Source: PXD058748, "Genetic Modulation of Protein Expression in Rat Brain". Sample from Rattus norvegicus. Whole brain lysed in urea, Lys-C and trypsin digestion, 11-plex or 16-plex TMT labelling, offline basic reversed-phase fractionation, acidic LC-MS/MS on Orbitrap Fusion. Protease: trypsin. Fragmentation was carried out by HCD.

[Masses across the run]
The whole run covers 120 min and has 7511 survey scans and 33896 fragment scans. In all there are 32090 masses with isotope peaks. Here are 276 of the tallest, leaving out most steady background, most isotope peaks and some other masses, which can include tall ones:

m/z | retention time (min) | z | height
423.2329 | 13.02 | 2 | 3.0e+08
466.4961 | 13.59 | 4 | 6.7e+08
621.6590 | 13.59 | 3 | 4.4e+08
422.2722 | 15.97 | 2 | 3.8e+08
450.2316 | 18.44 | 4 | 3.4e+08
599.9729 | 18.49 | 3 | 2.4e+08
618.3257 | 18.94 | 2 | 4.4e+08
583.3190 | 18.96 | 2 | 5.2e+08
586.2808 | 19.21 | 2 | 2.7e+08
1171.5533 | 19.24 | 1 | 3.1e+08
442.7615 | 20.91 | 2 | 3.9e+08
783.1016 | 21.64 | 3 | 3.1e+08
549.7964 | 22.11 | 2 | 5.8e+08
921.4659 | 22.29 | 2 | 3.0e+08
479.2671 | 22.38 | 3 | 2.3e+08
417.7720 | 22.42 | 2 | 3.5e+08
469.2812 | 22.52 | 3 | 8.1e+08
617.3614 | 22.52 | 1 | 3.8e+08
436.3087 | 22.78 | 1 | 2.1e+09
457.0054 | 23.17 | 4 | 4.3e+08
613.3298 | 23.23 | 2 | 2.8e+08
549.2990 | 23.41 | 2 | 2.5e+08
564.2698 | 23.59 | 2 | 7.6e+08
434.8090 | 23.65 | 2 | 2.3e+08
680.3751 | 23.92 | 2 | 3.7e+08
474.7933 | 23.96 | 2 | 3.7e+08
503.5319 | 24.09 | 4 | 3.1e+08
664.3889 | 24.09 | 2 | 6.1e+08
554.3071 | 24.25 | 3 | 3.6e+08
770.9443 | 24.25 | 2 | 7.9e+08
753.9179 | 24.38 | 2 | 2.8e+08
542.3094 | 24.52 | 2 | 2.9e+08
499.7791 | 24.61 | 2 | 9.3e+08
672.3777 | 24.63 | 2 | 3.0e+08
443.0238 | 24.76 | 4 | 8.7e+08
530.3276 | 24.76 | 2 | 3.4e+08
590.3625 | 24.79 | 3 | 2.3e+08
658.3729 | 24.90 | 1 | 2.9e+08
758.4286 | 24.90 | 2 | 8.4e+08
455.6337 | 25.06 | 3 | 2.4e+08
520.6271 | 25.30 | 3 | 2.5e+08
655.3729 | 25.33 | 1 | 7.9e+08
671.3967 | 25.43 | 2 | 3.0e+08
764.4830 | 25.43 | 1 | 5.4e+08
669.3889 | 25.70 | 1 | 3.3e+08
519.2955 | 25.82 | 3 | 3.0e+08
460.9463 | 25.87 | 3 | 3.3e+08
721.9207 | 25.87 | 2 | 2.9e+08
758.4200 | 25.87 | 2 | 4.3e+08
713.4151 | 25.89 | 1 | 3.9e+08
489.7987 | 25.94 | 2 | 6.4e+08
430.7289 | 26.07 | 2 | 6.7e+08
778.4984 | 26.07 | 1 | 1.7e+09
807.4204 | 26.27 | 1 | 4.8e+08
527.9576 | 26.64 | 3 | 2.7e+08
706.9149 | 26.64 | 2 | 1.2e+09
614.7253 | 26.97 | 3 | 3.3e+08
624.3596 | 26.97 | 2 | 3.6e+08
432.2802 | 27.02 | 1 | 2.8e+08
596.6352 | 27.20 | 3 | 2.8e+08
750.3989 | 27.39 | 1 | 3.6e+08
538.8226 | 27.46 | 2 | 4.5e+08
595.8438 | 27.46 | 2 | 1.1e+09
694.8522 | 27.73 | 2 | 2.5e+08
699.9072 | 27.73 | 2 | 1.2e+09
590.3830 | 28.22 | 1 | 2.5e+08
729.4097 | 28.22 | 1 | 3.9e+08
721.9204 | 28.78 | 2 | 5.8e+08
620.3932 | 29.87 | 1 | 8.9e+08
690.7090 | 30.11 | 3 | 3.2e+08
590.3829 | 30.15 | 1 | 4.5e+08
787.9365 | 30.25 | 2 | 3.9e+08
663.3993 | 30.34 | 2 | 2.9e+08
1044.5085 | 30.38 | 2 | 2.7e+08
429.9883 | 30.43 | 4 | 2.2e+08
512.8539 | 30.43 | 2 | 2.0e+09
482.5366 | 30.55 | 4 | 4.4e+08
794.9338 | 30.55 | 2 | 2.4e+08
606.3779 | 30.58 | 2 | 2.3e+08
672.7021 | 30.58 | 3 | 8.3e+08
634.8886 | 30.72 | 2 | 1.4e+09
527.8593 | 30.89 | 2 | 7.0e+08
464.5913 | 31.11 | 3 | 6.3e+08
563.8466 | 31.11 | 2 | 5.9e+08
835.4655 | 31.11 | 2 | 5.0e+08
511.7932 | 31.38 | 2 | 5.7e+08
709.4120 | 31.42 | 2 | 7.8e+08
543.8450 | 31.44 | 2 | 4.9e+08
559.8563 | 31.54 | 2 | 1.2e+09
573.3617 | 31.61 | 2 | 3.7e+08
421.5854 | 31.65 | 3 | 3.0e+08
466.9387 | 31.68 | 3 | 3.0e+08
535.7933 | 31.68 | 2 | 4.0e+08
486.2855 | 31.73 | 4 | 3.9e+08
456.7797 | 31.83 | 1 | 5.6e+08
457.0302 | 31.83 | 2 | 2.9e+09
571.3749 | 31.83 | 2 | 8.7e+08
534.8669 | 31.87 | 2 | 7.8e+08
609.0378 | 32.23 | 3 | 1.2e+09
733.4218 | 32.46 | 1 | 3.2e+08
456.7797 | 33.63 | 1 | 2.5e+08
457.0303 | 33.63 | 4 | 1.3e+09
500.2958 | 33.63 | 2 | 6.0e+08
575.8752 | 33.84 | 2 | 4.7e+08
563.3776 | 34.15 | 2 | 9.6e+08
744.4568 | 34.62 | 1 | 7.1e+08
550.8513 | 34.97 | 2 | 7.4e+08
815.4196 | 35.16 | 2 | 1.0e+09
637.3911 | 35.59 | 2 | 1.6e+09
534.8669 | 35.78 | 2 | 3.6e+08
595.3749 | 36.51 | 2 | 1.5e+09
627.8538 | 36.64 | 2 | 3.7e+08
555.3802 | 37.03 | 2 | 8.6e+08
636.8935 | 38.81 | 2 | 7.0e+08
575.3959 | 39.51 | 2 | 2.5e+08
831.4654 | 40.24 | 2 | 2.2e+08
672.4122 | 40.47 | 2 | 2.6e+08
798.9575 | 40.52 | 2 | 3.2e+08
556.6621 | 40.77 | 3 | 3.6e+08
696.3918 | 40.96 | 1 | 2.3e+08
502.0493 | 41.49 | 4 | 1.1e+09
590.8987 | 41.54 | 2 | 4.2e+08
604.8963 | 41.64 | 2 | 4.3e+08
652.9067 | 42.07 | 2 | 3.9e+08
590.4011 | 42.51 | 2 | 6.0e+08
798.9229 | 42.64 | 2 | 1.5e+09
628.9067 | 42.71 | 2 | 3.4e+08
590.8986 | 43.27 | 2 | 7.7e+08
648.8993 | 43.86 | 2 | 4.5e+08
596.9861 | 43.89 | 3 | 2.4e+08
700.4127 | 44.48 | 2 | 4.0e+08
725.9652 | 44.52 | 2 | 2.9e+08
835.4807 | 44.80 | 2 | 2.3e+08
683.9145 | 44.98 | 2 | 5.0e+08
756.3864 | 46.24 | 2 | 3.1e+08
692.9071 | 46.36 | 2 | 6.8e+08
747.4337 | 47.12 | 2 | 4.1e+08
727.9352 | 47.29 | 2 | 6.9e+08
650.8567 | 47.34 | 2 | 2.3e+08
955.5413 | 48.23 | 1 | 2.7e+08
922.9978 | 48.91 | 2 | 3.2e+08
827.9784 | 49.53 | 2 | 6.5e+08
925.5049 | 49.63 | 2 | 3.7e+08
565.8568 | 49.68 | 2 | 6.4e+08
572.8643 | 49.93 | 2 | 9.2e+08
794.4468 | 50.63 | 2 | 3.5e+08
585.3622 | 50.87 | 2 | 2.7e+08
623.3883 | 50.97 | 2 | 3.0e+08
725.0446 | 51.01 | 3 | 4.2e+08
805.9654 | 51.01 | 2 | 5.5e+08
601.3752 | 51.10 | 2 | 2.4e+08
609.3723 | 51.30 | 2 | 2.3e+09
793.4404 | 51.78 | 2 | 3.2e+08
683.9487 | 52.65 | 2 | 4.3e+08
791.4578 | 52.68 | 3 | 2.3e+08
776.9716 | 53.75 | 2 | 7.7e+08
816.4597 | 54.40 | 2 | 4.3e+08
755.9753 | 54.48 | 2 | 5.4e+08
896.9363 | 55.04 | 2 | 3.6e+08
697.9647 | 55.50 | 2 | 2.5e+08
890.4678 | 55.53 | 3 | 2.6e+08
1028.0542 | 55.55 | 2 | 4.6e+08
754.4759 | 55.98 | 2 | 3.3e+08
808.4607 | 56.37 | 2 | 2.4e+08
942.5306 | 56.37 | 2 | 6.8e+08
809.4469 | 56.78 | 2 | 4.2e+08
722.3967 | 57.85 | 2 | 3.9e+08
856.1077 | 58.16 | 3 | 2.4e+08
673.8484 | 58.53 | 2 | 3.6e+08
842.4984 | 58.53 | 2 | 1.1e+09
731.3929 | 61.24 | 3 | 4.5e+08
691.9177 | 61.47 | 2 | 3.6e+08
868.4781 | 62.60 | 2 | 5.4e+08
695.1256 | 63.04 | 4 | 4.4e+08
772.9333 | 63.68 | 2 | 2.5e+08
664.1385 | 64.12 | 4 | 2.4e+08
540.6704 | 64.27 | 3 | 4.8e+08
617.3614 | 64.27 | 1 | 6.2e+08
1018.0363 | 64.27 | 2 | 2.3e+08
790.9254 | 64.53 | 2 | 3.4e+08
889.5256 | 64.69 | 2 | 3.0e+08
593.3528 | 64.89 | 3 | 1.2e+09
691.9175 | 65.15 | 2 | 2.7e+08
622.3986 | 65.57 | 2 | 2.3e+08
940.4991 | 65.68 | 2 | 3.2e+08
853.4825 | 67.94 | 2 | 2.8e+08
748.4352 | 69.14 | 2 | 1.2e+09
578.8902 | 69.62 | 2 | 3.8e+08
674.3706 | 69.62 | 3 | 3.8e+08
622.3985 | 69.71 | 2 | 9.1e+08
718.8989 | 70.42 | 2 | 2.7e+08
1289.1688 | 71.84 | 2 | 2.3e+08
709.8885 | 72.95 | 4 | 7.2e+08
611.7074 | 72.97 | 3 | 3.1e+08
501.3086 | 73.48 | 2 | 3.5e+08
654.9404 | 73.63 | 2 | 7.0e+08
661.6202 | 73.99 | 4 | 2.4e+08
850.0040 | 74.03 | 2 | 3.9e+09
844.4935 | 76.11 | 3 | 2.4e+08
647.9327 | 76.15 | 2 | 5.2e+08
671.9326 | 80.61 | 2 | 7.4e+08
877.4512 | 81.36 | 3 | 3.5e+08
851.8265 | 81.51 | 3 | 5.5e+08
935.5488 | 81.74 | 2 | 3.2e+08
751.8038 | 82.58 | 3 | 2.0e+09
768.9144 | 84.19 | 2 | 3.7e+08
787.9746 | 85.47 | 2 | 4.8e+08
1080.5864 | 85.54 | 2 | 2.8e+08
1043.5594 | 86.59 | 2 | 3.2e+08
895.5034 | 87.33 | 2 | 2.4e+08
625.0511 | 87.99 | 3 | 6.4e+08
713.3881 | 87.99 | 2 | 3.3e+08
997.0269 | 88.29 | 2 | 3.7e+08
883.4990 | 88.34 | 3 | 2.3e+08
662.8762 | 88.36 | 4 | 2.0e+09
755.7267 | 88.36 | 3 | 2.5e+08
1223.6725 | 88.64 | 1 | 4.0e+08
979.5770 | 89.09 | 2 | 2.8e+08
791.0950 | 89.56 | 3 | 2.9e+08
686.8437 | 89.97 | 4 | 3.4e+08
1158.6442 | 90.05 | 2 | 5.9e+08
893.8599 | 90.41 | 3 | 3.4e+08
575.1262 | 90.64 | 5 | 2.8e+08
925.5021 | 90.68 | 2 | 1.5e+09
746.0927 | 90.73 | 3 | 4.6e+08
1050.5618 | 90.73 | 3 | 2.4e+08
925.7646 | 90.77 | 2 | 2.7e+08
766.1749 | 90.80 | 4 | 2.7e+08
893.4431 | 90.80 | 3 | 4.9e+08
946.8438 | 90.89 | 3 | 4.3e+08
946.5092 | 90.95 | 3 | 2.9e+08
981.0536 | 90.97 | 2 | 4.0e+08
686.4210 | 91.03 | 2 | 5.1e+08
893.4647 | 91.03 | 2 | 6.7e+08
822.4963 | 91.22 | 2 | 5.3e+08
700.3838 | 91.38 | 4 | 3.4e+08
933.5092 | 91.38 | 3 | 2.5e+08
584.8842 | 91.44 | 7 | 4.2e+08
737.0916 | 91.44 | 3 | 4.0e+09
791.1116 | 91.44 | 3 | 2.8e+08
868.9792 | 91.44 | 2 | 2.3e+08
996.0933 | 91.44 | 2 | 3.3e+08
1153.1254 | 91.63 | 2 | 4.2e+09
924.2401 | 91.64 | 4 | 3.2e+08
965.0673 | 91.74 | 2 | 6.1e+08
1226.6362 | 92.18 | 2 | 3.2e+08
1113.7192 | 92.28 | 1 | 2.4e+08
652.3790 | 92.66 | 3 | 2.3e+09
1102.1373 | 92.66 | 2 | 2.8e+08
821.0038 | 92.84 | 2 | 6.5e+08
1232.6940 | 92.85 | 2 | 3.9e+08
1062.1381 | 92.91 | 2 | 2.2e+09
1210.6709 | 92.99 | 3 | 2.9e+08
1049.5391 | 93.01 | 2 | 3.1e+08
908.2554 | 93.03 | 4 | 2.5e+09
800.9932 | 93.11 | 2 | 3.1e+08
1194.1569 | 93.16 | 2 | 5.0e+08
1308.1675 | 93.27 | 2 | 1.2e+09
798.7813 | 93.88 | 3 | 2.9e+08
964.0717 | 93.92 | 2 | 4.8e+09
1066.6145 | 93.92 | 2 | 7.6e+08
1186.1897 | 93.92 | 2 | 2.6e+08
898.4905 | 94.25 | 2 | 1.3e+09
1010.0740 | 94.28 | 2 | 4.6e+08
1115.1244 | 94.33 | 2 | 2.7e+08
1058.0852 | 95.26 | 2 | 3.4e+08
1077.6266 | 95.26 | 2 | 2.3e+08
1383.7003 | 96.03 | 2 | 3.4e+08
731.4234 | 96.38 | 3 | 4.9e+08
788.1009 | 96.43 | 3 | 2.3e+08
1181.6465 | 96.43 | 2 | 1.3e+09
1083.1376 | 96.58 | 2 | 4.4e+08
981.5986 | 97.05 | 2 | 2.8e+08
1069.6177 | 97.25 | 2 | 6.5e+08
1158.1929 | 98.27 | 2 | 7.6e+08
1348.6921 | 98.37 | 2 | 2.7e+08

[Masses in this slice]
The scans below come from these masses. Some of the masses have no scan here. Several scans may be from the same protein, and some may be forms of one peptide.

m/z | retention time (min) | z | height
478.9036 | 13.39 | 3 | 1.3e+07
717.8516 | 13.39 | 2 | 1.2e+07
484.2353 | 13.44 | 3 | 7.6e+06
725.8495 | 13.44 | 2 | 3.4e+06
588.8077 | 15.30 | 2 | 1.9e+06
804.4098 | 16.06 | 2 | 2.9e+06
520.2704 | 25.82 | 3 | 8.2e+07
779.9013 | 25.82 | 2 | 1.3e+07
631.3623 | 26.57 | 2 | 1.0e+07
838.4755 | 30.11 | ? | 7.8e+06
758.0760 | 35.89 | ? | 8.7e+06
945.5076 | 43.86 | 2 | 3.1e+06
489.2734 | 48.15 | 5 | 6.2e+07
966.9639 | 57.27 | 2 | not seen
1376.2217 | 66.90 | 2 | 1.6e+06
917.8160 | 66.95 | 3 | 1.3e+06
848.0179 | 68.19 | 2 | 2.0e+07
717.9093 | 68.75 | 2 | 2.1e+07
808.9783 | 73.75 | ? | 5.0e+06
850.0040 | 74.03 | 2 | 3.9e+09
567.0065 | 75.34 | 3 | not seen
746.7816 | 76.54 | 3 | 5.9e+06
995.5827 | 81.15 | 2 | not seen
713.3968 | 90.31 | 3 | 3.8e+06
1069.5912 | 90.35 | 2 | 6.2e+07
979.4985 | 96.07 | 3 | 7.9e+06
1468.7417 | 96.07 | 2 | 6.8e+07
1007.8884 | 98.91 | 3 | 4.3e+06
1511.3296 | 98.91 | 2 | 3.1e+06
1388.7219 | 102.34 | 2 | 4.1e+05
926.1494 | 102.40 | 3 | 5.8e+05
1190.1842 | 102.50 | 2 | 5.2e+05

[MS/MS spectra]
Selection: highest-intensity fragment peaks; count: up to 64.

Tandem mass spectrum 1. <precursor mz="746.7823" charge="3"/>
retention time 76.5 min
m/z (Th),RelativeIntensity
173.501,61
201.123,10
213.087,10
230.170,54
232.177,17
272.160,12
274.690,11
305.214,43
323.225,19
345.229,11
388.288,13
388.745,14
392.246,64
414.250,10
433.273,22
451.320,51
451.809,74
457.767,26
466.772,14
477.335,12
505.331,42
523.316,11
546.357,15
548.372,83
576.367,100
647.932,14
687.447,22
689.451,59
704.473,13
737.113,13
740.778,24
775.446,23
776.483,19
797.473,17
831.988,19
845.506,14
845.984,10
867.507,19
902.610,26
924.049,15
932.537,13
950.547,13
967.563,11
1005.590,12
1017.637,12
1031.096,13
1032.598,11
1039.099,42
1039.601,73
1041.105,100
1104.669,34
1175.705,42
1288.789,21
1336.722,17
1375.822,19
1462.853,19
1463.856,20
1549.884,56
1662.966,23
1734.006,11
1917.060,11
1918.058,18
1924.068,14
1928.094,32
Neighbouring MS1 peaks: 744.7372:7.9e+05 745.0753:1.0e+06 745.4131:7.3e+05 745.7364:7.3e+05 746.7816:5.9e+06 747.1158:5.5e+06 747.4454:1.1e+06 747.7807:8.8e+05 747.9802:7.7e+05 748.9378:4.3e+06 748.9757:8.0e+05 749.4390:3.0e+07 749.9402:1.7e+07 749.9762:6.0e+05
Proposed sequence: [TMTpro]-SLAISSSLASDVVRPK[TMTpro]
Conf.: secure
Other possibilities: none in contention
Annotation: int(IS) (201.123); int(AIS) (272.160); y2(2+) (274.690); whole tag (305.214); b1 (392.246); y1 (451.320); y5(2+) (451.809); a2 (477.335); b2 (505.331); y2 (548.372); b3 (576.367); y3-17 (687.447); b4 (689.451); y3 (704.473); precursor-18(3+) (740.778); y12(2+) (775.446); b5 (776.483); y13(2+) (831.988); b6-18 (845.506); b14(2+) (845.984); y14(2+) (867.507); y5 (902.610); y15(2+) (924.049); b7-18 (932.537); b7 (950.547); y6 (1017.637); y7 (1104.669); y8 (1175.705); y9 (1288.789); b11 (1336.722); y10 (1375.822); y11 (1462.853); y11 isotope (1463.856); y12 (1549.884); y13 (1662.966); y14 (1734.006)

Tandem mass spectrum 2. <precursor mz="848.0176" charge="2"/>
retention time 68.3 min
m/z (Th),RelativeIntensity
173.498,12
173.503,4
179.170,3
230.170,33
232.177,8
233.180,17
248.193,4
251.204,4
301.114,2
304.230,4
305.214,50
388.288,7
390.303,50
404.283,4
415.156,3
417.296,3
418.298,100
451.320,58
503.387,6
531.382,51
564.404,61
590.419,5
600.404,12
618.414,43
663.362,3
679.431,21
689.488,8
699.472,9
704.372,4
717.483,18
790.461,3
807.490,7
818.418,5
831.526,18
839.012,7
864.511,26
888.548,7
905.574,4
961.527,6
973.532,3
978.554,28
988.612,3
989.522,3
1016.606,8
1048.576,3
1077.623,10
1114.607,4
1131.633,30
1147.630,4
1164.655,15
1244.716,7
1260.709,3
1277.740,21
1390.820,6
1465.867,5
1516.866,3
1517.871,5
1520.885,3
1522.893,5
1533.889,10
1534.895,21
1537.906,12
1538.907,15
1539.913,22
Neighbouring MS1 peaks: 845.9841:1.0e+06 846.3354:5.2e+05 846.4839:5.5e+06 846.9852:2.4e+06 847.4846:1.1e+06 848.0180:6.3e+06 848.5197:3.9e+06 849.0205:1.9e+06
Proposed sequence: [TMTpro]-ILSVNGQDLK[TMTpro]
Conf.: secure
Other possibilities: none in contention
Annotation: int(GQD) (301.114); whole tag (305.214); a1 (390.303); int(NGQD) (415.156); b1 (418.298); y1 (451.320); a2 (503.387); b2 (531.382); y2 (564.404); a3 (590.419); b3-18 (600.404); b3 (618.414); y3 (679.431); a4 (689.488); b4-18 (699.472); b4 (717.483); y4-17 (790.461); y4 (807.490); b5 (831.526); precursor-18(2+) (839.012); y5 (864.511); b6 (888.548); y6-17 (961.527); y6 (978.554); a7 (988.612); b7 (1016.606); y7 (1077.623); b8-17 (1114.607); b8 (1131.633); y8-17 (1147.630); y8 (1164.655); b9 (1244.716); y9-17 (1260.709); y9 (1277.740)

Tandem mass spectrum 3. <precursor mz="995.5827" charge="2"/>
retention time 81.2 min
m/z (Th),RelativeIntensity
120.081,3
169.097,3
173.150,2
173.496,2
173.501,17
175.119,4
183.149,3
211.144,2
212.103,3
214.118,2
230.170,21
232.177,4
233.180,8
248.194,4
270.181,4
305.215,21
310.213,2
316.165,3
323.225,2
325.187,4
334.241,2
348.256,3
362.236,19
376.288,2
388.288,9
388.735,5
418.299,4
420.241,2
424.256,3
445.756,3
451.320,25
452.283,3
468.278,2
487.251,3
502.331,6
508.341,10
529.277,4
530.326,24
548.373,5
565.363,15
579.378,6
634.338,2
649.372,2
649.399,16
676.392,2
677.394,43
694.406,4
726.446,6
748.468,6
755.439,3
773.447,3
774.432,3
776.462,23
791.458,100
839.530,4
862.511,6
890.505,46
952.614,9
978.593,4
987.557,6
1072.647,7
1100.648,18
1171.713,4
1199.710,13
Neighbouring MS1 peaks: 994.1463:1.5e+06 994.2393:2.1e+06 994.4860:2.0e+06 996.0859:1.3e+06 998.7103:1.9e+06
Proposed sequence: [TMTpro]-GPAFVNPLVPENK[TMTpro]
Conf.: secure
Other possibilities: none in contention
Annotation: imm(F) (120.081); int(PA) (169.097); int(PL-28) (183.149); int(PL) (211.144); int(NP) (212.103); int(VN) (214.118); whole tag (305.215); int(PLV) (310.213); int(PAF) (316.165); int(NPL) (325.187); a1 (334.241); b1 (362.236); int(VNPL) (424.256); y1 (451.320); a3 (502.331); int(PAFVN) (529.277); b3 (530.326); y2 (565.363); a4 (649.399); y3-18 (676.392); b4 (677.394); y3 (694.406); a5 (748.468); y4-18 (773.447); y4-17 (774.432); b5 (776.462); y4 (791.458); a6 (862.511); b6 (890.505); b7 (987.557); a8 (1072.647); b8 (1100.648); a9 (1171.713); b9 (1199.710)

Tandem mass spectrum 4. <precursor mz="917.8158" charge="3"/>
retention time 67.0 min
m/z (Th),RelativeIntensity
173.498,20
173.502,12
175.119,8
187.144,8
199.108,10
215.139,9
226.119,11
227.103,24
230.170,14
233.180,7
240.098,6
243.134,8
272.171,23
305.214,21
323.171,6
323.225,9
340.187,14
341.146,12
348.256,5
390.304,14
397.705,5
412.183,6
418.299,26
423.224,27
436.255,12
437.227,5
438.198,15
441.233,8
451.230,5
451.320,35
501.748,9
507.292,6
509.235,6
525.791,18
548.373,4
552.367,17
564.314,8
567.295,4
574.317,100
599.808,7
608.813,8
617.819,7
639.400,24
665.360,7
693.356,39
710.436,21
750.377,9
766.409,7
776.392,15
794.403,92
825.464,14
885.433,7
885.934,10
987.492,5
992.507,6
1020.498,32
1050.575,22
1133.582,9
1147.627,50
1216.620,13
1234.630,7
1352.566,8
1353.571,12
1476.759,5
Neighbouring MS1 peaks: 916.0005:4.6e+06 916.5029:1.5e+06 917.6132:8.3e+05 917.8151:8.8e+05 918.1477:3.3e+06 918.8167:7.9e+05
Proposed sequence: [TMTpro]-MAGETPELTLEQPPQDASTK[TMTpro]
Conf.: secure
Other possibilities: none in contention
Annotation: int(LT-28) (187.144); int(TP) (199.108); int(LT) (215.139); int(QP) (226.119); int(PE) (227.103); int(EL) (243.134); whole tag (305.214); int(QPP) (323.171); int(PEL) (340.187); int(PQD) (341.146); int(PQDA) (412.183); b1 (436.255); int(PPQD) (438.198); int(TPEL) (441.233); int(QPPQ) (451.230); y1 (451.320); b2 (507.292); int(PPQDA) (509.235); y7(2+) (525.791); y2 (552.367); b3 (564.314); y8(2+) (574.317); y3 (639.400); a4 (665.360); b4 (693.356); y4 (710.436); a5 (766.409); b5-18 (776.392); b5 (794.403); y5 (825.464); a7 (992.507); b7 (1020.498); y7 (1050.575); b8 (1133.582); y8 (1147.627); b9-18 (1216.620); b9 (1234.630); b11 (1476.759)

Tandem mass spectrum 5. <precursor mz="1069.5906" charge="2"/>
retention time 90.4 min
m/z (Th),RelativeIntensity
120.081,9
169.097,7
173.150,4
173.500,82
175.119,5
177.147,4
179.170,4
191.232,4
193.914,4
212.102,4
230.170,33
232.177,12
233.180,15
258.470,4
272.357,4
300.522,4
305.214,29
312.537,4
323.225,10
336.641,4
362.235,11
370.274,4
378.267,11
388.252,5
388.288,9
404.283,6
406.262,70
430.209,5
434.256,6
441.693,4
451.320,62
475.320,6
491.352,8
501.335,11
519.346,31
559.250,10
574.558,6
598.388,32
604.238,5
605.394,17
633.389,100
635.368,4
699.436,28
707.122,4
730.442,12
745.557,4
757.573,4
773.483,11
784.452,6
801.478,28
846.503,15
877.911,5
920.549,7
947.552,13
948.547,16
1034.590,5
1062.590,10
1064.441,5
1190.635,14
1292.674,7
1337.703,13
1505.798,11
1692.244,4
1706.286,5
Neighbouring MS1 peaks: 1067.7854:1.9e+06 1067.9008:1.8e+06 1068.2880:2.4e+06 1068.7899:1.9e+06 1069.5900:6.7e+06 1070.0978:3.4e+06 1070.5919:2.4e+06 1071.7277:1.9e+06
Proposed sequence: [TMTpro]-TLNPAFNETFTFK[TMTpro]
Conf.: secure
Other possibilities: none in contention
Annotation: imm(F) (120.081); int(PA) (169.097); int(NP) (212.102); whole tag (305.214); a1 (378.267); b1 (406.262); int(NPAF) (430.209); y1 (451.320); a2 (491.352); b2-18 (501.335); b2 (519.346); int(PAFNE) (559.250); y2 (598.388); a3 (605.394); b3 (633.389); y3 (699.436); b4 (730.442); a5 (773.483); b5-17 (784.452); b5 (801.478); y4 (846.503); a6 (920.549); y5 (947.552); b6 (948.547); a7 (1034.590); b7 (1062.590); y7 (1190.635); b9 (1292.674); y8 (1337.703); y10 (1505.798)

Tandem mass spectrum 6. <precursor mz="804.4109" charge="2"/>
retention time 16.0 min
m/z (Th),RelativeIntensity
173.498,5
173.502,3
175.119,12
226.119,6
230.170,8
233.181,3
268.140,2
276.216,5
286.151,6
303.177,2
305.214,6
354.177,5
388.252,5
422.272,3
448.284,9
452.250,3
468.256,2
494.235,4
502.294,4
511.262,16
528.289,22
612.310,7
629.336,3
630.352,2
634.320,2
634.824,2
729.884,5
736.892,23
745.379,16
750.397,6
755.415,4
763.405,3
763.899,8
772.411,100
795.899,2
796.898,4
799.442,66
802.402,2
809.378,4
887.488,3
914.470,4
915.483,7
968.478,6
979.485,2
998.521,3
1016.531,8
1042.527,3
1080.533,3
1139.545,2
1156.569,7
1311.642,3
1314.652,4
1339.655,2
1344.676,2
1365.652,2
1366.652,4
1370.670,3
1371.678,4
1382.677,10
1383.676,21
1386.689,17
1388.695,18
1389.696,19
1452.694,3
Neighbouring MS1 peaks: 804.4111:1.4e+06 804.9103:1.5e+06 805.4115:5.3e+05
Proposed sequence: [TMTpro]-M[Oxidation]NQDGLTPQQR
Conf.: secure
Other possibilities: none in contention
Annotation: y1 (175.119); y2-17 (286.151); y2 (303.177); whole tag (305.214); int(PQQ) (354.177); b1 (452.250); b2-64 (502.294); y4-17 (511.262); y4 (528.289); y5-17 (612.310); y5 (629.336); b3-64 (630.352); b4-64 (745.379); precursor-64(2+) (772.411); precursor-17(2+) (795.899); y7 (799.442); b5-64 (802.402); b4 (809.378); y8 (914.470); b6-64 (915.483); b6 (979.485); b7-64 (1016.531); y9 (1042.527); b7 (1080.533); y10-17 (1139.545); y10 (1156.569)

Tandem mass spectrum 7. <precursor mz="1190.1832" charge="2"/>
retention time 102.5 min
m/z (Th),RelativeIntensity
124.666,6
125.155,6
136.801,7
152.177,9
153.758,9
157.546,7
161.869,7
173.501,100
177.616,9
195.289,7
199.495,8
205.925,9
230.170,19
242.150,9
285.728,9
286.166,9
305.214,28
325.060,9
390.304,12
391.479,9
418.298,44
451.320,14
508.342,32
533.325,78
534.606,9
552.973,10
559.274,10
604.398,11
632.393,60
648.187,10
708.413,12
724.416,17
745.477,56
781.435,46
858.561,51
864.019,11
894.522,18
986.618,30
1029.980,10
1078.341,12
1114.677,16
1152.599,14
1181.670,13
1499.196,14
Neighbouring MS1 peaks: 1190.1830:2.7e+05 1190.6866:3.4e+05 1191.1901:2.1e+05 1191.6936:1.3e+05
Proposed sequence: [TMTpro]-IDVLLQQIEELGSEGK[TMTpro]
Conf.: secure
Other possibilities: none in contention
Annotation: int(LQ) (242.150); whole tag (305.214); a1 (390.304); b1 (418.298); y1 (451.320); y2 (508.342); b2 (533.325); a3 (604.398); b3 (632.393); y4 (724.416); b4 (745.477); y5 (781.435); b5 (858.561); y6 (894.522); b6 (986.618); b7 (1114.677); y8 (1152.599); precursor-17(2+) (1181.670)

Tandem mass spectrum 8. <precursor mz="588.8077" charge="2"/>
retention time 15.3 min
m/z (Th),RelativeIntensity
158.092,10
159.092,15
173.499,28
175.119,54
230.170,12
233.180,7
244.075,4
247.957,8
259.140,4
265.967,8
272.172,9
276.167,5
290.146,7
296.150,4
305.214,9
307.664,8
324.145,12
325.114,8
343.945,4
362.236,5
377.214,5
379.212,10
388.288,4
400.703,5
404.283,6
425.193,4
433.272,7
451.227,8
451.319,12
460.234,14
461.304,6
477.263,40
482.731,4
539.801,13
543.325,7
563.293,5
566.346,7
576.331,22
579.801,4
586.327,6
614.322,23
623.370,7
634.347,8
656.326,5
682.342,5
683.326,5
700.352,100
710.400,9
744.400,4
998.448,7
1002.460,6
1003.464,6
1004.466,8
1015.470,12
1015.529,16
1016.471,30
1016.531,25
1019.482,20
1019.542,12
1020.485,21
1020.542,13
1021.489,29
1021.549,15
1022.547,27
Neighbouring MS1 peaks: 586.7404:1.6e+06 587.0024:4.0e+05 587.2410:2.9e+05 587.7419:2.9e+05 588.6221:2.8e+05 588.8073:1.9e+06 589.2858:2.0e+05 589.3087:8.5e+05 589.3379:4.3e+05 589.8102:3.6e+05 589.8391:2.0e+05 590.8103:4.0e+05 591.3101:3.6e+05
Proposed sequence: [TMTpro]-GDHWTTR
Conf.: secure
Other possibilities: none in contention
Annotation: y1-17 (158.092); imm(W) (159.092); y1 (175.119); y2-17 (259.140); y2 (276.167); whole tag (305.214); b1 (362.236); y3 (377.214); b4(2+) (400.703); int(HWT) (425.193); b5(2+) (451.227); b2 (477.263); y4 (563.293); precursor-18(2+) (579.801); a3 (586.327); b3 (614.322); y5-18 (682.342); y5-17 (683.326); y5 (700.352)

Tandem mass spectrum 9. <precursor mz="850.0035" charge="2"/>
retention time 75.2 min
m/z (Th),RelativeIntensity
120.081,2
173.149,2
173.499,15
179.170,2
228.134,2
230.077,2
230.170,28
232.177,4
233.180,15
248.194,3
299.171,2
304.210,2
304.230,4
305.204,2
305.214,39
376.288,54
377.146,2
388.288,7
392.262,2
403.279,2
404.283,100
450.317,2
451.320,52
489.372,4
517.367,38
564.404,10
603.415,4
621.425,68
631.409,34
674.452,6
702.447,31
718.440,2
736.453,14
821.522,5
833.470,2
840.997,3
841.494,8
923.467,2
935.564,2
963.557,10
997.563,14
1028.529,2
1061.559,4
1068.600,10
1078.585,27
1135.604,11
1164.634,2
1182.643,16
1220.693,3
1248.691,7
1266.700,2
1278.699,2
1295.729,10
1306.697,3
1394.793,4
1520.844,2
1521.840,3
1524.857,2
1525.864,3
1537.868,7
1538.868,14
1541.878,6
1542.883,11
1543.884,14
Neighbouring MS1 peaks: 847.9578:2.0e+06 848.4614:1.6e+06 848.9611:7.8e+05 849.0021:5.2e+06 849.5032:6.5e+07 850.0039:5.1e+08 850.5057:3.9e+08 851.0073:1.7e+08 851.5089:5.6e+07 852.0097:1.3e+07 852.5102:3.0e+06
Proposed sequence: [TMTpro]-VINAFNDGLK[TMTpro]
Conf.: secure
Other possibilities: none in contention
Annotation: imm(F) (120.081); int(IN) (228.134); int(ND) (230.077); int(INA) (299.171); whole tag (305.214); a1 (376.288); int(FND) (377.146); b1 (404.283); y1 (451.320); a2 (489.372); b2 (517.367); y2 (564.404); a3 (603.415); y3 (621.425); b3 (631.409); a4 (674.452); b4 (702.447); y4-18 (718.440); y4 (736.453); y5-17 (833.470); precursor-18(2+) (840.997); precursor-17(2+) (841.494); a6 (935.564); b6 (963.557); y6 (997.563); b7-17 (1061.559); y7 (1068.600); b7 (1078.585); b8 (1135.604); y8-18 (1164.634); y8 (1182.643); a9 (1220.693); b9 (1248.691); y9-17 (1278.699); y9 (1295.729)

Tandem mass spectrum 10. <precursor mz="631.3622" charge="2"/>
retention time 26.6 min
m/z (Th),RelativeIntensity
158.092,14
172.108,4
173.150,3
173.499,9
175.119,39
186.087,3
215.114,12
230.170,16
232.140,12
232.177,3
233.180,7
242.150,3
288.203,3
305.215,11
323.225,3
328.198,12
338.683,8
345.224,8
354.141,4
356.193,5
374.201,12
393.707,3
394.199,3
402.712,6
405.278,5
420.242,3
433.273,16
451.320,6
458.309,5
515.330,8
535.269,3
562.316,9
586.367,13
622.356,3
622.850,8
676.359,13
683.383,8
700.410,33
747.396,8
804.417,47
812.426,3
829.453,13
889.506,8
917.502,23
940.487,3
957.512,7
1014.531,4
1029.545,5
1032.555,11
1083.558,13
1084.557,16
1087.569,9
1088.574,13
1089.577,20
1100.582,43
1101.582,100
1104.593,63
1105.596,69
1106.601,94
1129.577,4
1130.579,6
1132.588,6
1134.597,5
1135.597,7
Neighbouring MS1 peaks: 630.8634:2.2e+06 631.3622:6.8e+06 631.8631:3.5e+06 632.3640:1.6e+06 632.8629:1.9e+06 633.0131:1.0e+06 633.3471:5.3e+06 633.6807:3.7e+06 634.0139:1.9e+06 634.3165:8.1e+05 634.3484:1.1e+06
Proposed sequence: [TMTpro]-QENAGLLGR
Conf.: secure
Other possibilities: none in contention
Annotation: y1-17 (158.092); y1 (175.119); y2-17 (215.114); y2 (232.140); int(AGL) (242.150); whole tag (305.215); y3-17 (328.198); y3 (345.224); int(NAGL) (356.193); a1 (405.278); b1 (433.273); y4 (458.309); y5 (515.330); b2 (562.316); y6 (586.367); precursor-18(2+) (622.356); precursor-17(2+) (622.850); b3 (676.359); y7-17 (683.383); y7 (700.410); b4 (747.396); b5 (804.417); y8-17 (812.426); y8 (829.453); a6 (889.506); b6 (917.502)

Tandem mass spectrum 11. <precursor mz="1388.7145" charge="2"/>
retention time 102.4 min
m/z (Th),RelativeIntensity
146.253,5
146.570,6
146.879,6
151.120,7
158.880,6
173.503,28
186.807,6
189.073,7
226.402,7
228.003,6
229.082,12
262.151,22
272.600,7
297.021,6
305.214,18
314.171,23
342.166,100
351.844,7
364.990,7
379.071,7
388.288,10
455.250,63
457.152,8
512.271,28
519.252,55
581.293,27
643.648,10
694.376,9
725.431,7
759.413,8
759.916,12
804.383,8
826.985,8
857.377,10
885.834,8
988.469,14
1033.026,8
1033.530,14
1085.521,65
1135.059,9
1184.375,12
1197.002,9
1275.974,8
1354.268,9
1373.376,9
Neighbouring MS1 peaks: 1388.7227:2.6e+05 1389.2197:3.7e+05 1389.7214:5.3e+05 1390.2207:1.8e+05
Proposed sequence: [Acetyl]-ADLLGSILSSMEK[TMTpro]PPSLGDQESR
Conf.: secure
Other possibilities: none in contention
Annotation: b2 (229.082); y2 (262.151); whole tag (305.214); a3 (314.171); b3 (342.166); b4 (455.250); b5 (512.271); y4 (519.252); b6-18 (581.293); b7-18 (694.376); y11(2+) (759.413); y11(2+) isotope (759.916); y7 (804.383); y9 (988.469); y16(2+) (1033.026); y16(2+) isotope (1033.530); y10 (1085.521)

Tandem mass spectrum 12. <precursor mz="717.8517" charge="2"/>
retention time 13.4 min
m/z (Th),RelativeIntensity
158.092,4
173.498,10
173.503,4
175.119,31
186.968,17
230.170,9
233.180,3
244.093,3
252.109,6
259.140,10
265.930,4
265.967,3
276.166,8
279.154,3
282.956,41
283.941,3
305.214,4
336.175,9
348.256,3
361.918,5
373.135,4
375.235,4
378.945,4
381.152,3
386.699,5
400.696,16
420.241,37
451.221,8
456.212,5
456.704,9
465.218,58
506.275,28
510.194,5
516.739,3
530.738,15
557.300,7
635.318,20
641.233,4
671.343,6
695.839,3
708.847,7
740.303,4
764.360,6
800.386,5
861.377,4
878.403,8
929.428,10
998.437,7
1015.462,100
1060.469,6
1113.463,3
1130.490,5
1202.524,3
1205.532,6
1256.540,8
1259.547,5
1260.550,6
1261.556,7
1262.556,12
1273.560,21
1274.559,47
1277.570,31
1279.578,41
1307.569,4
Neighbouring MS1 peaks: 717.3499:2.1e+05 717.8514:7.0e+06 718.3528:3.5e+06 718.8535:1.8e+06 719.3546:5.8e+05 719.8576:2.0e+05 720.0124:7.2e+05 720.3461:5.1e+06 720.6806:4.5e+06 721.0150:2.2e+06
Proposed sequence: [TMTpro]-DHNEEMVTR
Conf.: secure
Other possibilities: none in contention
Annotation: y1-17 (158.092); y1 (175.119); int(NE) (244.093); int(HN) (252.109); y2-17 (259.140); y2 (276.166); whole tag (305.214); int(NEE) (373.135); y3 (375.235); int(HNE) (381.152); b4(2+) (400.696); b1 (420.241); b5-18(2+) (456.212); b5-17(2+) (456.704); b5(2+) (465.218); y4 (506.275); int(HNEE) (510.194); b6(2+) (530.738); b2 (557.300); y5 (635.318); b3 (671.343); precursor-18(2+) (708.847); y6 (764.360); b4 (800.386); y7-17 (861.377); y7 (878.403); b5 (929.428); y8-17 (998.437); y8 (1015.462); b6 (1060.469)

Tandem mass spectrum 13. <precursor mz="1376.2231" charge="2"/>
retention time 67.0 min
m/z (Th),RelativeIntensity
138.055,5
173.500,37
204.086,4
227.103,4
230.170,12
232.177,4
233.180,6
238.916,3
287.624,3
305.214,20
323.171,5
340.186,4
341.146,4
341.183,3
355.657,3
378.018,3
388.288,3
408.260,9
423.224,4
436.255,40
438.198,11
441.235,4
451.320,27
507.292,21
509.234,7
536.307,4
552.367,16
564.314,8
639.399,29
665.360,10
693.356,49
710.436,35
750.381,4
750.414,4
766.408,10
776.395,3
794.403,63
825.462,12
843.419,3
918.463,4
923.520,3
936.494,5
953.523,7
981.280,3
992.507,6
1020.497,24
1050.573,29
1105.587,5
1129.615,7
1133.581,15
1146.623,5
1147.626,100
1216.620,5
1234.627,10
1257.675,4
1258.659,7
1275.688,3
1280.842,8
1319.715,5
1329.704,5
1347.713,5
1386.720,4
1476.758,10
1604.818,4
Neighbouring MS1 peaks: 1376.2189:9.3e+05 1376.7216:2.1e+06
The same neutral mass as scan 4, in a different charge state and at about the same time. Shared peaks include that scan's b11, y1, y2, y3, y4, y5, y7 and y8.
Proposed sequence: [TMTpro]-MAGETPELTLEQPPQDASTK[TMTpro]
Conf.: secure
Other possibilities: none in contention
Annotation: int(PE) (227.103); whole tag (305.214); int(QPP) (323.171); int(PEL) (340.186); int(PQD) (341.146); a1 (408.260); b1 (436.255); int(PPQD) (438.198); int(TPEL) (441.235); y1 (451.320); b2 (507.292); int(PPQDA) (509.234); y2 (552.367); b3 (564.314); y3 (639.399); a4 (665.360); b4 (693.356); y4 (710.436); a5 (766.408); b5-18 (776.395); b5 (794.403); y5 (825.462); y6-17 (936.494); y6 (953.523); a7 (992.507); b7 (1020.497); y7 (1050.573); a8 (1105.587); y8-18 (1129.615); b8 (1133.581); y8 (1147.626); b9-18 (1216.620); b9 (1234.627); y9-18 (1257.675); y9-17 (1258.659); y9 (1275.688); a10 (1319.715); b10-18 (1329.704); b10 (1347.713); y10-18 (1386.720); b11 (1476.758); b12 (1604.818)

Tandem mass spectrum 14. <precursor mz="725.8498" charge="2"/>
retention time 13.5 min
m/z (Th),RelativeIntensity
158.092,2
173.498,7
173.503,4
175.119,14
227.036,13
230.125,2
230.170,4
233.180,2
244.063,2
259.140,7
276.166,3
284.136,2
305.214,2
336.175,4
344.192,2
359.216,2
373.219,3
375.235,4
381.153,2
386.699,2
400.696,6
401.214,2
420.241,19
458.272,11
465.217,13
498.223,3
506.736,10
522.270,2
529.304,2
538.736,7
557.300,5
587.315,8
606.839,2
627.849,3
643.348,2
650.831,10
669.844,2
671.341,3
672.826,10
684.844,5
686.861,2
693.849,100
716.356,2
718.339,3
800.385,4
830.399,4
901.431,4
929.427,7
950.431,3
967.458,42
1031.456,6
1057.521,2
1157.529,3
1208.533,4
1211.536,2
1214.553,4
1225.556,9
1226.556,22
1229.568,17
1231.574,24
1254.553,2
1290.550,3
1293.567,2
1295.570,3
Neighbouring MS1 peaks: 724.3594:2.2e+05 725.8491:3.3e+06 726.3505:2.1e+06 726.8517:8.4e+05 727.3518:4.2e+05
Relative to scan 12, the neutral mass is about 16.00 Da heavier. Recurring here: scan 12's b3, b4, b4(2+), b5, b5(2+), y1, y2 and y3. Shifted by that mass, divided by the ion's charge: that scan's b6(2+) to 538.736, y4 to 522.270, y8 to 1031.456.
Proposed sequence: [TMTpro]-DHNEEM[Oxidation]VTR
Conf.: secure
Other possibilities: none in contention
Annotation: y1-17 (158.092); y1 (175.119); y2-17 (259.140); y2 (276.166); whole tag (305.214); y3 (375.235); int(HNE) (381.153); b4(2+) (400.696); b1 (420.241); y4-64 (458.272); b5(2+) (465.217); y4 (522.270); a2 (529.304); b6(2+) (538.736); b2 (557.300); y5-64 (587.315); a3 (643.348); b3 (671.341); precursor-64(2+) (693.849); y6-64 (716.356); b4 (800.385); y7-64 (830.399); a5 (901.431); b5 (929.427); y8-64 (967.458); y8 (1031.456); b7-18 (1157.529)

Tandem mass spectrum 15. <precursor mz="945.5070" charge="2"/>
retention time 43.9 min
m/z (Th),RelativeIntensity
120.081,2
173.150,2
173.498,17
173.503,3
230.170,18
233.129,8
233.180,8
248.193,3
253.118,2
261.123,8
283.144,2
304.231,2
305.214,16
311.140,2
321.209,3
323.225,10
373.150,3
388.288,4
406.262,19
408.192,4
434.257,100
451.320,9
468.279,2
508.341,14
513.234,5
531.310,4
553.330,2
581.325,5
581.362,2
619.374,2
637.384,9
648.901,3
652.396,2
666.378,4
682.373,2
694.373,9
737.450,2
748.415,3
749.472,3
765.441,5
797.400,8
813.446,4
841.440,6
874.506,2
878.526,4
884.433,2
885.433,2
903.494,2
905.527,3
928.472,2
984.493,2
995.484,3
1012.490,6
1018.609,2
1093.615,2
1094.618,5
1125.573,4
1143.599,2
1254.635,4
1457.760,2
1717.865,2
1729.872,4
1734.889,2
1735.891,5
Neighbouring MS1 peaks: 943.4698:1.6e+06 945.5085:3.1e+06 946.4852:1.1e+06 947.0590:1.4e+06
Proposed sequence: [TMTpro]-EFTDSQLQEGK[TMTpro]
Conf.: secure
Other possibilities: none in contention
Annotation: imm(F) (120.081); whole tag (305.214); a1 (406.262); b1 (434.257); y1 (451.320); y2 (508.341); a2 (553.330); b2 (581.325); y3-18 (619.374); y3 (637.384); b3 (682.373); y4-17 (748.415); y4 (765.441); b4 (797.400); y5 (878.526); b5 (884.433); a6 (984.493); b6 (1012.490); y7 (1093.615); b7 (1125.573)

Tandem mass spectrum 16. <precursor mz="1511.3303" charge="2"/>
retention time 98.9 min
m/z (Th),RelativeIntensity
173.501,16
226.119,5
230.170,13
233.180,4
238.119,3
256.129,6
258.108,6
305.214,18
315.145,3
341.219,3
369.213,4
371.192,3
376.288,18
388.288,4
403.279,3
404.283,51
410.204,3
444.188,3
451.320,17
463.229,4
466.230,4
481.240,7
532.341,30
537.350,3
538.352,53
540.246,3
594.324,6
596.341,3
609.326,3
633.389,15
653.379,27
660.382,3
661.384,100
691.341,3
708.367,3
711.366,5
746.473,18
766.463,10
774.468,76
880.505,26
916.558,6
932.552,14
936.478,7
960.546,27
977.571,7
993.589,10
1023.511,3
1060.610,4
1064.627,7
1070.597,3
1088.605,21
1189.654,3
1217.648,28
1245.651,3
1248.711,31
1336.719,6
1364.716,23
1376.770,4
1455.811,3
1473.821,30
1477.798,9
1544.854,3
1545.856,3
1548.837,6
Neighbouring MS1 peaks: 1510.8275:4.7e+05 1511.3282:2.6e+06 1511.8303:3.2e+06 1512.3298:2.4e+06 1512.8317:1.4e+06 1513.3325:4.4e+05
Proposed sequence: [TMTpro]-VQEIWQEFLAPGAPSAINLDSK[TMTpro]
Conf.: secure
Other possibilities: none in contention
Annotation: int(APG) (226.119); int(APS-18) (238.119); int(APS) (256.129); int(QE) (258.108); whole tag (305.214); int(WQ) (315.145); int(INL) (341.219); int(PSAI) (369.213); int(QEI) (371.192); a1 (376.288); b1 (404.283); int(PGAPS) (410.204); int(WQE) (444.188); y1 (451.320); int(PGAPSA) (481.240); b2 (532.341); y2 (538.352); int(PSAINL) (596.341); a3 (633.389); y3 (653.379); b3 (661.384); a4 (746.473); y4 (766.463); b4 (774.468); y5 (880.505); a5 (932.552); b5 (960.546); y6 (993.589); a6 (1060.610); y7 (1064.627); b6-18 (1070.597); b6 (1088.605); a7 (1189.654); b7 (1217.648); y9 (1248.711); a8 (1336.719); b8 (1364.716); y11 (1376.770); y12-18 (1455.811); y12 (1473.821); b9 (1477.798); y13 (1544.854); y13 isotope (1545.856); b10 (1548.837)

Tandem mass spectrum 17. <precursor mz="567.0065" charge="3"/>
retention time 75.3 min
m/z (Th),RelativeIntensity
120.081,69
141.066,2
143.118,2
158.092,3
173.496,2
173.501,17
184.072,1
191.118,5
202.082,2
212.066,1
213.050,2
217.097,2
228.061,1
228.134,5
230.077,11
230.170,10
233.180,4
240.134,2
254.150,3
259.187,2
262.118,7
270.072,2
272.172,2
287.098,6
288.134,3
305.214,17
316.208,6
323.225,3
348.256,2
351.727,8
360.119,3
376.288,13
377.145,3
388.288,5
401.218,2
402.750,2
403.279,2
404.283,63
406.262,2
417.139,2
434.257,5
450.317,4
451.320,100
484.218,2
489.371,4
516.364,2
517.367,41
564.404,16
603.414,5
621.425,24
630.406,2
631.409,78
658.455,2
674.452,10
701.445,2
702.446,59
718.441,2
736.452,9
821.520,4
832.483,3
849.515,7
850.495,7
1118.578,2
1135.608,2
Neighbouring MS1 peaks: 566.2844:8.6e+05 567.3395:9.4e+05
Same neutral mass as scan 9, in a different charge state and at about the same time. The peaks in common include that scan's b2, b3, b4, b8, y1, y2, y3 and y4.
Proposed sequence: [TMTpro]-VINAFNDGLK[TMTpro]
Conf.: secure
Other possibilities: none in contention
Annotation: imm(F) (120.081); int(ND-28) (202.082); int(IN) (228.134); int(ND) (230.077); int(FN) (262.118); int(NDG) (287.098); whole tag (305.214); a1 (376.288); int(FND) (377.145); b1 (404.283); y1 (451.320); a2 (489.371); b2 (517.367); y2 (564.404); a3 (603.414); y3 (621.425); b3 (631.409); a4 (674.452); b4 (702.446); y4-18 (718.441); y4 (736.452); a5 (821.520); b5-17 (832.483); b5 (849.515); y5 (850.495); b8-17 (1118.578); b8 (1135.608)

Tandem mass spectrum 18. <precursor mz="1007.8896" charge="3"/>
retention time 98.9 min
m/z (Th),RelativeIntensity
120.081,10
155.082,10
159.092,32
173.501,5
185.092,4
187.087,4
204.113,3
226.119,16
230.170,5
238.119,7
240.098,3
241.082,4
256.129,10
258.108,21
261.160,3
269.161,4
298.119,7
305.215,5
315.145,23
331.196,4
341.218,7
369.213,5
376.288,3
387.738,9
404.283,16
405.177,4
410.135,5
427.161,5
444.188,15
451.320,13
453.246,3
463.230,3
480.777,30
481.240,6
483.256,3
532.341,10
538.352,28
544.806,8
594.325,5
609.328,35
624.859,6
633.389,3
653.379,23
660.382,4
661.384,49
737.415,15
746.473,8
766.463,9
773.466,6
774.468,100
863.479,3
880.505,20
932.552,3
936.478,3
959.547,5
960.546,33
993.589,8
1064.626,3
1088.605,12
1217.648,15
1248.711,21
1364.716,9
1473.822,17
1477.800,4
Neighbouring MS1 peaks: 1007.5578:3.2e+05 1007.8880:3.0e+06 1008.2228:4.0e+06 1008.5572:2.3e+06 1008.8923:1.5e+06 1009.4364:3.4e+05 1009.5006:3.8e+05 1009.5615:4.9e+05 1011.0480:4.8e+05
The same neutral mass as scan 16, in a different charge state and at about the same time. Shared peaks include that scan's y2, y3, y4, y5, y6, y7, y9 and y12.
Proposed sequence: [TMTpro]-VQEIWQEFLAPGAPSAINLDSK[TMTpro]
Conf.: secure
Other possibilities: none in contention
Annotation: imm(F) (120.081); int(PG) (155.082); imm(W) (159.092); int(PS) (185.092); int(APG) (226.119); int(APS-18) (238.119); int(QE-18) (240.098); int(APS) (256.129); int(QE) (258.108); int(FL) (261.160); whole tag (305.215); int(WQ) (315.145); int(INL) (341.218); int(PSAI) (369.213); a1 (376.288); b1 (404.283); int(QEF) (405.177); int(WQE) (444.188); y1 (451.320); int(PGAPSA) (481.240); int(PSAIN) (483.256); b2 (532.341); y2 (538.352); y9(2+) (624.859); a3 (633.389); y3 (653.379); y10(2+) (660.382); b3 (661.384); y12(2+) (737.415); a4 (746.473); y4 (766.463); b4 (774.468); y5-17 (863.479); y5 (880.505); a5 (932.552); b5 (960.546); y6 (993.589); y7 (1064.626); b6 (1088.605); b7 (1217.648); y9 (1248.711); b8 (1364.716); y12 (1473.822); b9 (1477.800)

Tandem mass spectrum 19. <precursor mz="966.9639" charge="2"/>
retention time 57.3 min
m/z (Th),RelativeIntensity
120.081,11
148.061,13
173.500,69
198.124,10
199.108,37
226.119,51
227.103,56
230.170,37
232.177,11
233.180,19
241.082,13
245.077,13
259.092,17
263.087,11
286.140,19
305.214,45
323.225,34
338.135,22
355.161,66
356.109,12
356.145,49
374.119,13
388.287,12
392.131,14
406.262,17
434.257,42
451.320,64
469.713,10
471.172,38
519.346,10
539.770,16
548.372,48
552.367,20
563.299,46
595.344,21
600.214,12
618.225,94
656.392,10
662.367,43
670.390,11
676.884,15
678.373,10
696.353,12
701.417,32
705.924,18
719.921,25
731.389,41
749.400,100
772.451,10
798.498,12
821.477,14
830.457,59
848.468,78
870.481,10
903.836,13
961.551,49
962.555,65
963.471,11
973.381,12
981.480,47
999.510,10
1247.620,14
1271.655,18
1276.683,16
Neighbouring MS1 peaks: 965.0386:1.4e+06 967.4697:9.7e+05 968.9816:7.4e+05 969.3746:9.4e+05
Proposed sequence: [TMTpro]-EEVSVLPQEPEEDE
Conf.: secure
Other possibilities: none in contention
Annotation: y1 (148.061); y2-18 (245.077); y2 (263.087); whole tag (305.214); int(EPE-18) (338.135); int(PQE) (355.161); int(EPE) (356.145); y3-18 (374.119); y3 (392.131); a1 (406.262); b1 (434.257); int(PEED) (471.172); b2 (563.299); y5-18 (600.214); y5 (618.225); b3 (662.367); b4-18 (731.389); b4 (749.400); b5-18 (830.457); b5 (848.468); b6 (961.551)

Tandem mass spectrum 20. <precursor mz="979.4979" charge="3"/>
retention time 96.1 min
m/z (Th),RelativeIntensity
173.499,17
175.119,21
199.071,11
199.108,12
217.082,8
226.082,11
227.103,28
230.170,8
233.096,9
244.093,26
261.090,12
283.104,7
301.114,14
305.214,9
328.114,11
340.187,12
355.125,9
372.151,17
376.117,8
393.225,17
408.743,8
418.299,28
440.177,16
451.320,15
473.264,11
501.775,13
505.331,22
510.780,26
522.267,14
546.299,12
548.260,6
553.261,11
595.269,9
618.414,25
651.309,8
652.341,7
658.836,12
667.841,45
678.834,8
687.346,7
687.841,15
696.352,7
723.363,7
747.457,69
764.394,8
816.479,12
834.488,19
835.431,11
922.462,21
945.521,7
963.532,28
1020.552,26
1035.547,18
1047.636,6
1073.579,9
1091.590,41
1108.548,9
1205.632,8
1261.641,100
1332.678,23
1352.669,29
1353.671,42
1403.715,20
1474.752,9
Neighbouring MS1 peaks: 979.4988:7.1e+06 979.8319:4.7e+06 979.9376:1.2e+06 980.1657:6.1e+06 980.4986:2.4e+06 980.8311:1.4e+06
Proposed sequence: [TMTpro]-LSLESEGANEGAAAAPELSALEEAFR
Conf.: secure
Other possibilities: none in contention
Annotation: y1 (175.119); int(ES-18) (199.071); int(PE-28) (199.108); int(ES) (217.082); int(NE-18) (226.082); int(PE) (227.103); int(NE) (244.093); int(NEG-18) (283.104); int(NEG) (301.114); whole tag (305.214); int(PEL) (340.187); int(EGAN) (372.151); y3 (393.225); b1 (418.299); b2 (505.331); y4 (522.267); b3 (618.414); y5 (651.309); b4 (747.457); y6 (764.394); b5-18 (816.479); b5 (834.488); y7 (835.431); y8 (922.462); b6-18 (945.521); b6 (963.532); b7 (1020.552); y9 (1035.547); b8-18 (1073.579); b8 (1091.590); b9 (1205.632); y11 (1261.641); y12 (1332.678); y13 (1403.715); y14 (1474.752)

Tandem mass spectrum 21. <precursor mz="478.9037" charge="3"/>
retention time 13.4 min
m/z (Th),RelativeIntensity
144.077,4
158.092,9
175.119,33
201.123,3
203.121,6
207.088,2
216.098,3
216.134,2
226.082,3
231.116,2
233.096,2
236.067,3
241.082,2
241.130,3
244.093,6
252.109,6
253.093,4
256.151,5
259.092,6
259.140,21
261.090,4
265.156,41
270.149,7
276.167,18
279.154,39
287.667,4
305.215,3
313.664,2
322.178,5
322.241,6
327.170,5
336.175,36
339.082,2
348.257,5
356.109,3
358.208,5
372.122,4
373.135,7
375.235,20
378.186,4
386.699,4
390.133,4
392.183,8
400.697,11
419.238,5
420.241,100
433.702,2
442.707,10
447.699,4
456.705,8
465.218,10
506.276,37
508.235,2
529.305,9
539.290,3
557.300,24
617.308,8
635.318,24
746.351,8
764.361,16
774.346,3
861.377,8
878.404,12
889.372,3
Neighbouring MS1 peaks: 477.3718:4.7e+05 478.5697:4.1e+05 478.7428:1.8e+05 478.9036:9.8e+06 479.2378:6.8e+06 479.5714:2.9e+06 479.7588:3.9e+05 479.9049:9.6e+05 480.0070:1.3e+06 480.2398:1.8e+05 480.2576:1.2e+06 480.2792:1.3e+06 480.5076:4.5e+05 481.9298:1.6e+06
Same neutral mass as scan 12, in a different charge state and at about the same time. Recurring here: that scan's b5(2+), y1, y2, y3, y4, y5, y6 and y7.
Proposed sequence: [TMTpro]-DHNEEMVTR
Conf.: secure
Other possibilities: none in contention
Annotation: y1-17 (158.092); y1 (175.119); int(VT) (201.123); int(MV-28) (203.121); int(NE-28) (216.098); int(NE-18) (226.082); int(MV) (231.116); int(EM-28) (233.096); int(EE-18) (241.082); int(NE) (244.093); int(HN) (252.109); int(EE) (259.092); y2-17 (259.140); int(EM) (261.090); b2-18(2+) (270.149); y2 (276.167); b2(2+) (279.154); whole tag (305.215); b3-18(2+) (327.170); b3(2+) (336.175); y3-17 (358.208); int(EEM-18) (372.122); int(NEE) (373.135); y3 (375.235); int(EEM) (390.133); b4-17(2+) (392.183); b4(2+) (400.697); b1 (420.241); b5-17(2+) (456.705); b5(2+) (465.218); y4 (506.276); y8(2+) (508.235); a2 (529.305); b2-18 (539.290); b2 (557.300); y5-18 (617.308); y5 (635.318); y6-18 (746.351); y6 (764.361); y7-17 (861.377); y7 (878.404)

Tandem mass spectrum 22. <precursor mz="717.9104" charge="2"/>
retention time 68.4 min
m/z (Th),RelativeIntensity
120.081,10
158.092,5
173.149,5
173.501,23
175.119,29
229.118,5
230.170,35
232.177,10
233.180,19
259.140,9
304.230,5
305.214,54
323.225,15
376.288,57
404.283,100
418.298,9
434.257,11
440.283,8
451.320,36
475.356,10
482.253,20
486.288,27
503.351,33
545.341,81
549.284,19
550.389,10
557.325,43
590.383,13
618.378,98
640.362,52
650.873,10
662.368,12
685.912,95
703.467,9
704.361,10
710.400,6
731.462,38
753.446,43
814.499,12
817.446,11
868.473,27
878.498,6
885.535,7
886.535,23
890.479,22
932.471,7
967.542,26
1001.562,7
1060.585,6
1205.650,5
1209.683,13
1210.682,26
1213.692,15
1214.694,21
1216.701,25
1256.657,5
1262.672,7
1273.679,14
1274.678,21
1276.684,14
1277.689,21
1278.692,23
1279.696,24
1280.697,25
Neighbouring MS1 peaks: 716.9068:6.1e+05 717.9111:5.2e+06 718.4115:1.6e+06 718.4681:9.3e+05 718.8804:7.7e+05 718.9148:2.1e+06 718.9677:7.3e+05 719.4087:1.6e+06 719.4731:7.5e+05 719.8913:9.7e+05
Proposed sequence: [TMTpro]-EDLIDLGVTR
Conf.: secure
Other possibilities: none in contention
Annotation: y1-17 (158.092); y1 (175.119); y2-17 (259.140); whole tag (305.214); b1 (434.257); y5 (545.341); b2 (549.284); b3 (662.368); y8 (886.535); b5 (890.479); y9 (1001.562); b7 (1060.585)

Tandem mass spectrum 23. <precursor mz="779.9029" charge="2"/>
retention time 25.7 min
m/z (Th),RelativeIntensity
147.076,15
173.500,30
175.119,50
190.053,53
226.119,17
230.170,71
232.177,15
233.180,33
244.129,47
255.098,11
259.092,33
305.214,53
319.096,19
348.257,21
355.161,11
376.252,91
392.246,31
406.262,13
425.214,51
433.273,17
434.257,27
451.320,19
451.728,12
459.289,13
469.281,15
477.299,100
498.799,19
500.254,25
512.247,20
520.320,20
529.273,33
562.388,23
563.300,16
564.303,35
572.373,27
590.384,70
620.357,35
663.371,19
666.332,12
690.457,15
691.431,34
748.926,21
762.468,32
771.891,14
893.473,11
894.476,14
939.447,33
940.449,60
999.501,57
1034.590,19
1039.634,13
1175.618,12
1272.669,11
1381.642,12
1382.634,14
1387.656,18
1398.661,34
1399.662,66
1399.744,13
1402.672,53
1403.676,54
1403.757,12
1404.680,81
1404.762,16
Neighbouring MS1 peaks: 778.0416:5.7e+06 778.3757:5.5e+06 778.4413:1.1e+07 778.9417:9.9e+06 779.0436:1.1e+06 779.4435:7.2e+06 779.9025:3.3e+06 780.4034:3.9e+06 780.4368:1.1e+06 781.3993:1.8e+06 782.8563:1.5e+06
Proposed sequence: [TMTpro]-SLDIC[Carbamidomethyl]HPQER
Conf.: probable
Other possibilities: none in contention
Annotation: y1 (175.119); whole tag (305.214); b1 (392.246); y4-17 (512.247); y4 (529.273); b3 (620.357); y5 (666.332); b5 (893.473); y7 (939.447)

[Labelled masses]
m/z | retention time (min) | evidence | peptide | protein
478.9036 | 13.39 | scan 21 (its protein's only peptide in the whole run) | [TMTpro]-DHNEEMVTR | Chgb (rests on one peptide)
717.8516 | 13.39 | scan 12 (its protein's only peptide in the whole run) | [TMTpro]-DHNEEMVTR | Chgb (rests on one peptide)
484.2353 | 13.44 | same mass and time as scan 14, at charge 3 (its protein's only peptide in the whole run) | [TMTpro]-DHNEEM[Oxidation]VTR | Chgb (rests on one peptide)
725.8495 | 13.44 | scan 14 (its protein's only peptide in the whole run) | [TMTpro]-DHNEEM[Oxidation]VTR | Chgb (rests on one peptide)
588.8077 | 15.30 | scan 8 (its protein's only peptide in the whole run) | [TMTpro]-GDHWTTR | Eif3g (rests on one peptide)
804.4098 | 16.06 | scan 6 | [TMTpro]-M[Oxidation]NQDGLTPQQR | Hpcal4
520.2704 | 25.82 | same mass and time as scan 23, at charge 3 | [TMTpro]-SLDIC[Carbamidomethyl]HPQER | Acot9
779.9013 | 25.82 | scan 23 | [TMTpro]-SLDIC[Carbamidomethyl]HPQER | Acot9
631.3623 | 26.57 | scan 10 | [TMTpro]-QENAGLLGR | Ccdc22
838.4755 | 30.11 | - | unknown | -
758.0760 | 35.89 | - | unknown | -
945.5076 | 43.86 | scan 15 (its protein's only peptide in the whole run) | [TMTpro]-EFTDSQLQEGK[TMTpro] | Tagln (rests on one peptide)
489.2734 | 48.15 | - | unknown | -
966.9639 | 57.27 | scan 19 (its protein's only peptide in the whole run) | [TMTpro]-EEVSVLPQEPEEDE | Dpp10 (rests on one peptide)
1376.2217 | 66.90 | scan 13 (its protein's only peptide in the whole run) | [TMTpro]-MAGETPELTLEQPPQDASTK[TMTpro] | Bax (rests on one peptide)
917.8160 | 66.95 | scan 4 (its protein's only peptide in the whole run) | [TMTpro]-MAGETPELTLEQPPQDASTK[TMTpro] | Bax (rests on one peptide)
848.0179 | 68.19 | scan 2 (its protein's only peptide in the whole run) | [TMTpro]-ILSVNGQDLK[TMTpro] | Synj2bp (rests on one peptide)
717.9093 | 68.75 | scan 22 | [TMTpro]-EDLIDLGVTR | Shank2
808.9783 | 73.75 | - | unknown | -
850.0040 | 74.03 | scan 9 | [TMTpro]-VINAFNDGLK[TMTpro] | Hbb (or a close relative)
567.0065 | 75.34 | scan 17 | [TMTpro]-VINAFNDGLK[TMTpro] | Hbb (or a close relative)
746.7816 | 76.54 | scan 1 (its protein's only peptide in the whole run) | [TMTpro]-SLAISSSLASDVVRPK[TMTpro] | Mlip (rests on one peptide)
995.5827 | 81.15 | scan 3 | [TMTpro]-GPAFVNPLVPENK[TMTpro] | Acot9
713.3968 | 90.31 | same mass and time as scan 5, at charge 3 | [TMTpro]-TLNPAFNETFTFK[TMTpro] | Syt2
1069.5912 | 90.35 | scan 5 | [TMTpro]-TLNPAFNETFTFK[TMTpro] | Syt2
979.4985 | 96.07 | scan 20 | [TMTpro]-LSLESEGANEGAAAAPELSALEEAFR | Tppp
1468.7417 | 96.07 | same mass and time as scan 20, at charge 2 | [TMTpro]-LSLESEGANEGAAAAPELSALEEAFR | Tppp
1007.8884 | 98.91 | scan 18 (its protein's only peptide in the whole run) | [TMTpro]-VQEIWQEFLAPGAPSAINLDSK[TMTpro] | Rgs7 (rests on one peptide)
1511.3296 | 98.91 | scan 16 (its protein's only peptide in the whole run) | [TMTpro]-VQEIWQEFLAPGAPSAINLDSK[TMTpro] | Rgs7 (rests on one peptide)
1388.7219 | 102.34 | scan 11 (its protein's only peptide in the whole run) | [Acetyl]-ADLLGSILSSMEK[TMTpro]PPSLGDQESR | Spag7 (rests on one peptide)
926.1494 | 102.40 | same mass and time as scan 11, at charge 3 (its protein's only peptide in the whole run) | [Acetyl]-ADLLGSILSSMEK[TMTpro]PPSLGDQESR | Spag7 (rests on one peptide)
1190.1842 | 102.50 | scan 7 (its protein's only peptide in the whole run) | [TMTpro]-IDVLLQQIEELGSEGK[TMTpro] | Luc7l3 (rests on one peptide)

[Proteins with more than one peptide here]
- Scans 3 and 23: 2 peptides of Acyl-CoA thioesterase 9 (Acot9, F7ETS0). These scans cover residues 218-230 and 301-310 of its 445 residues.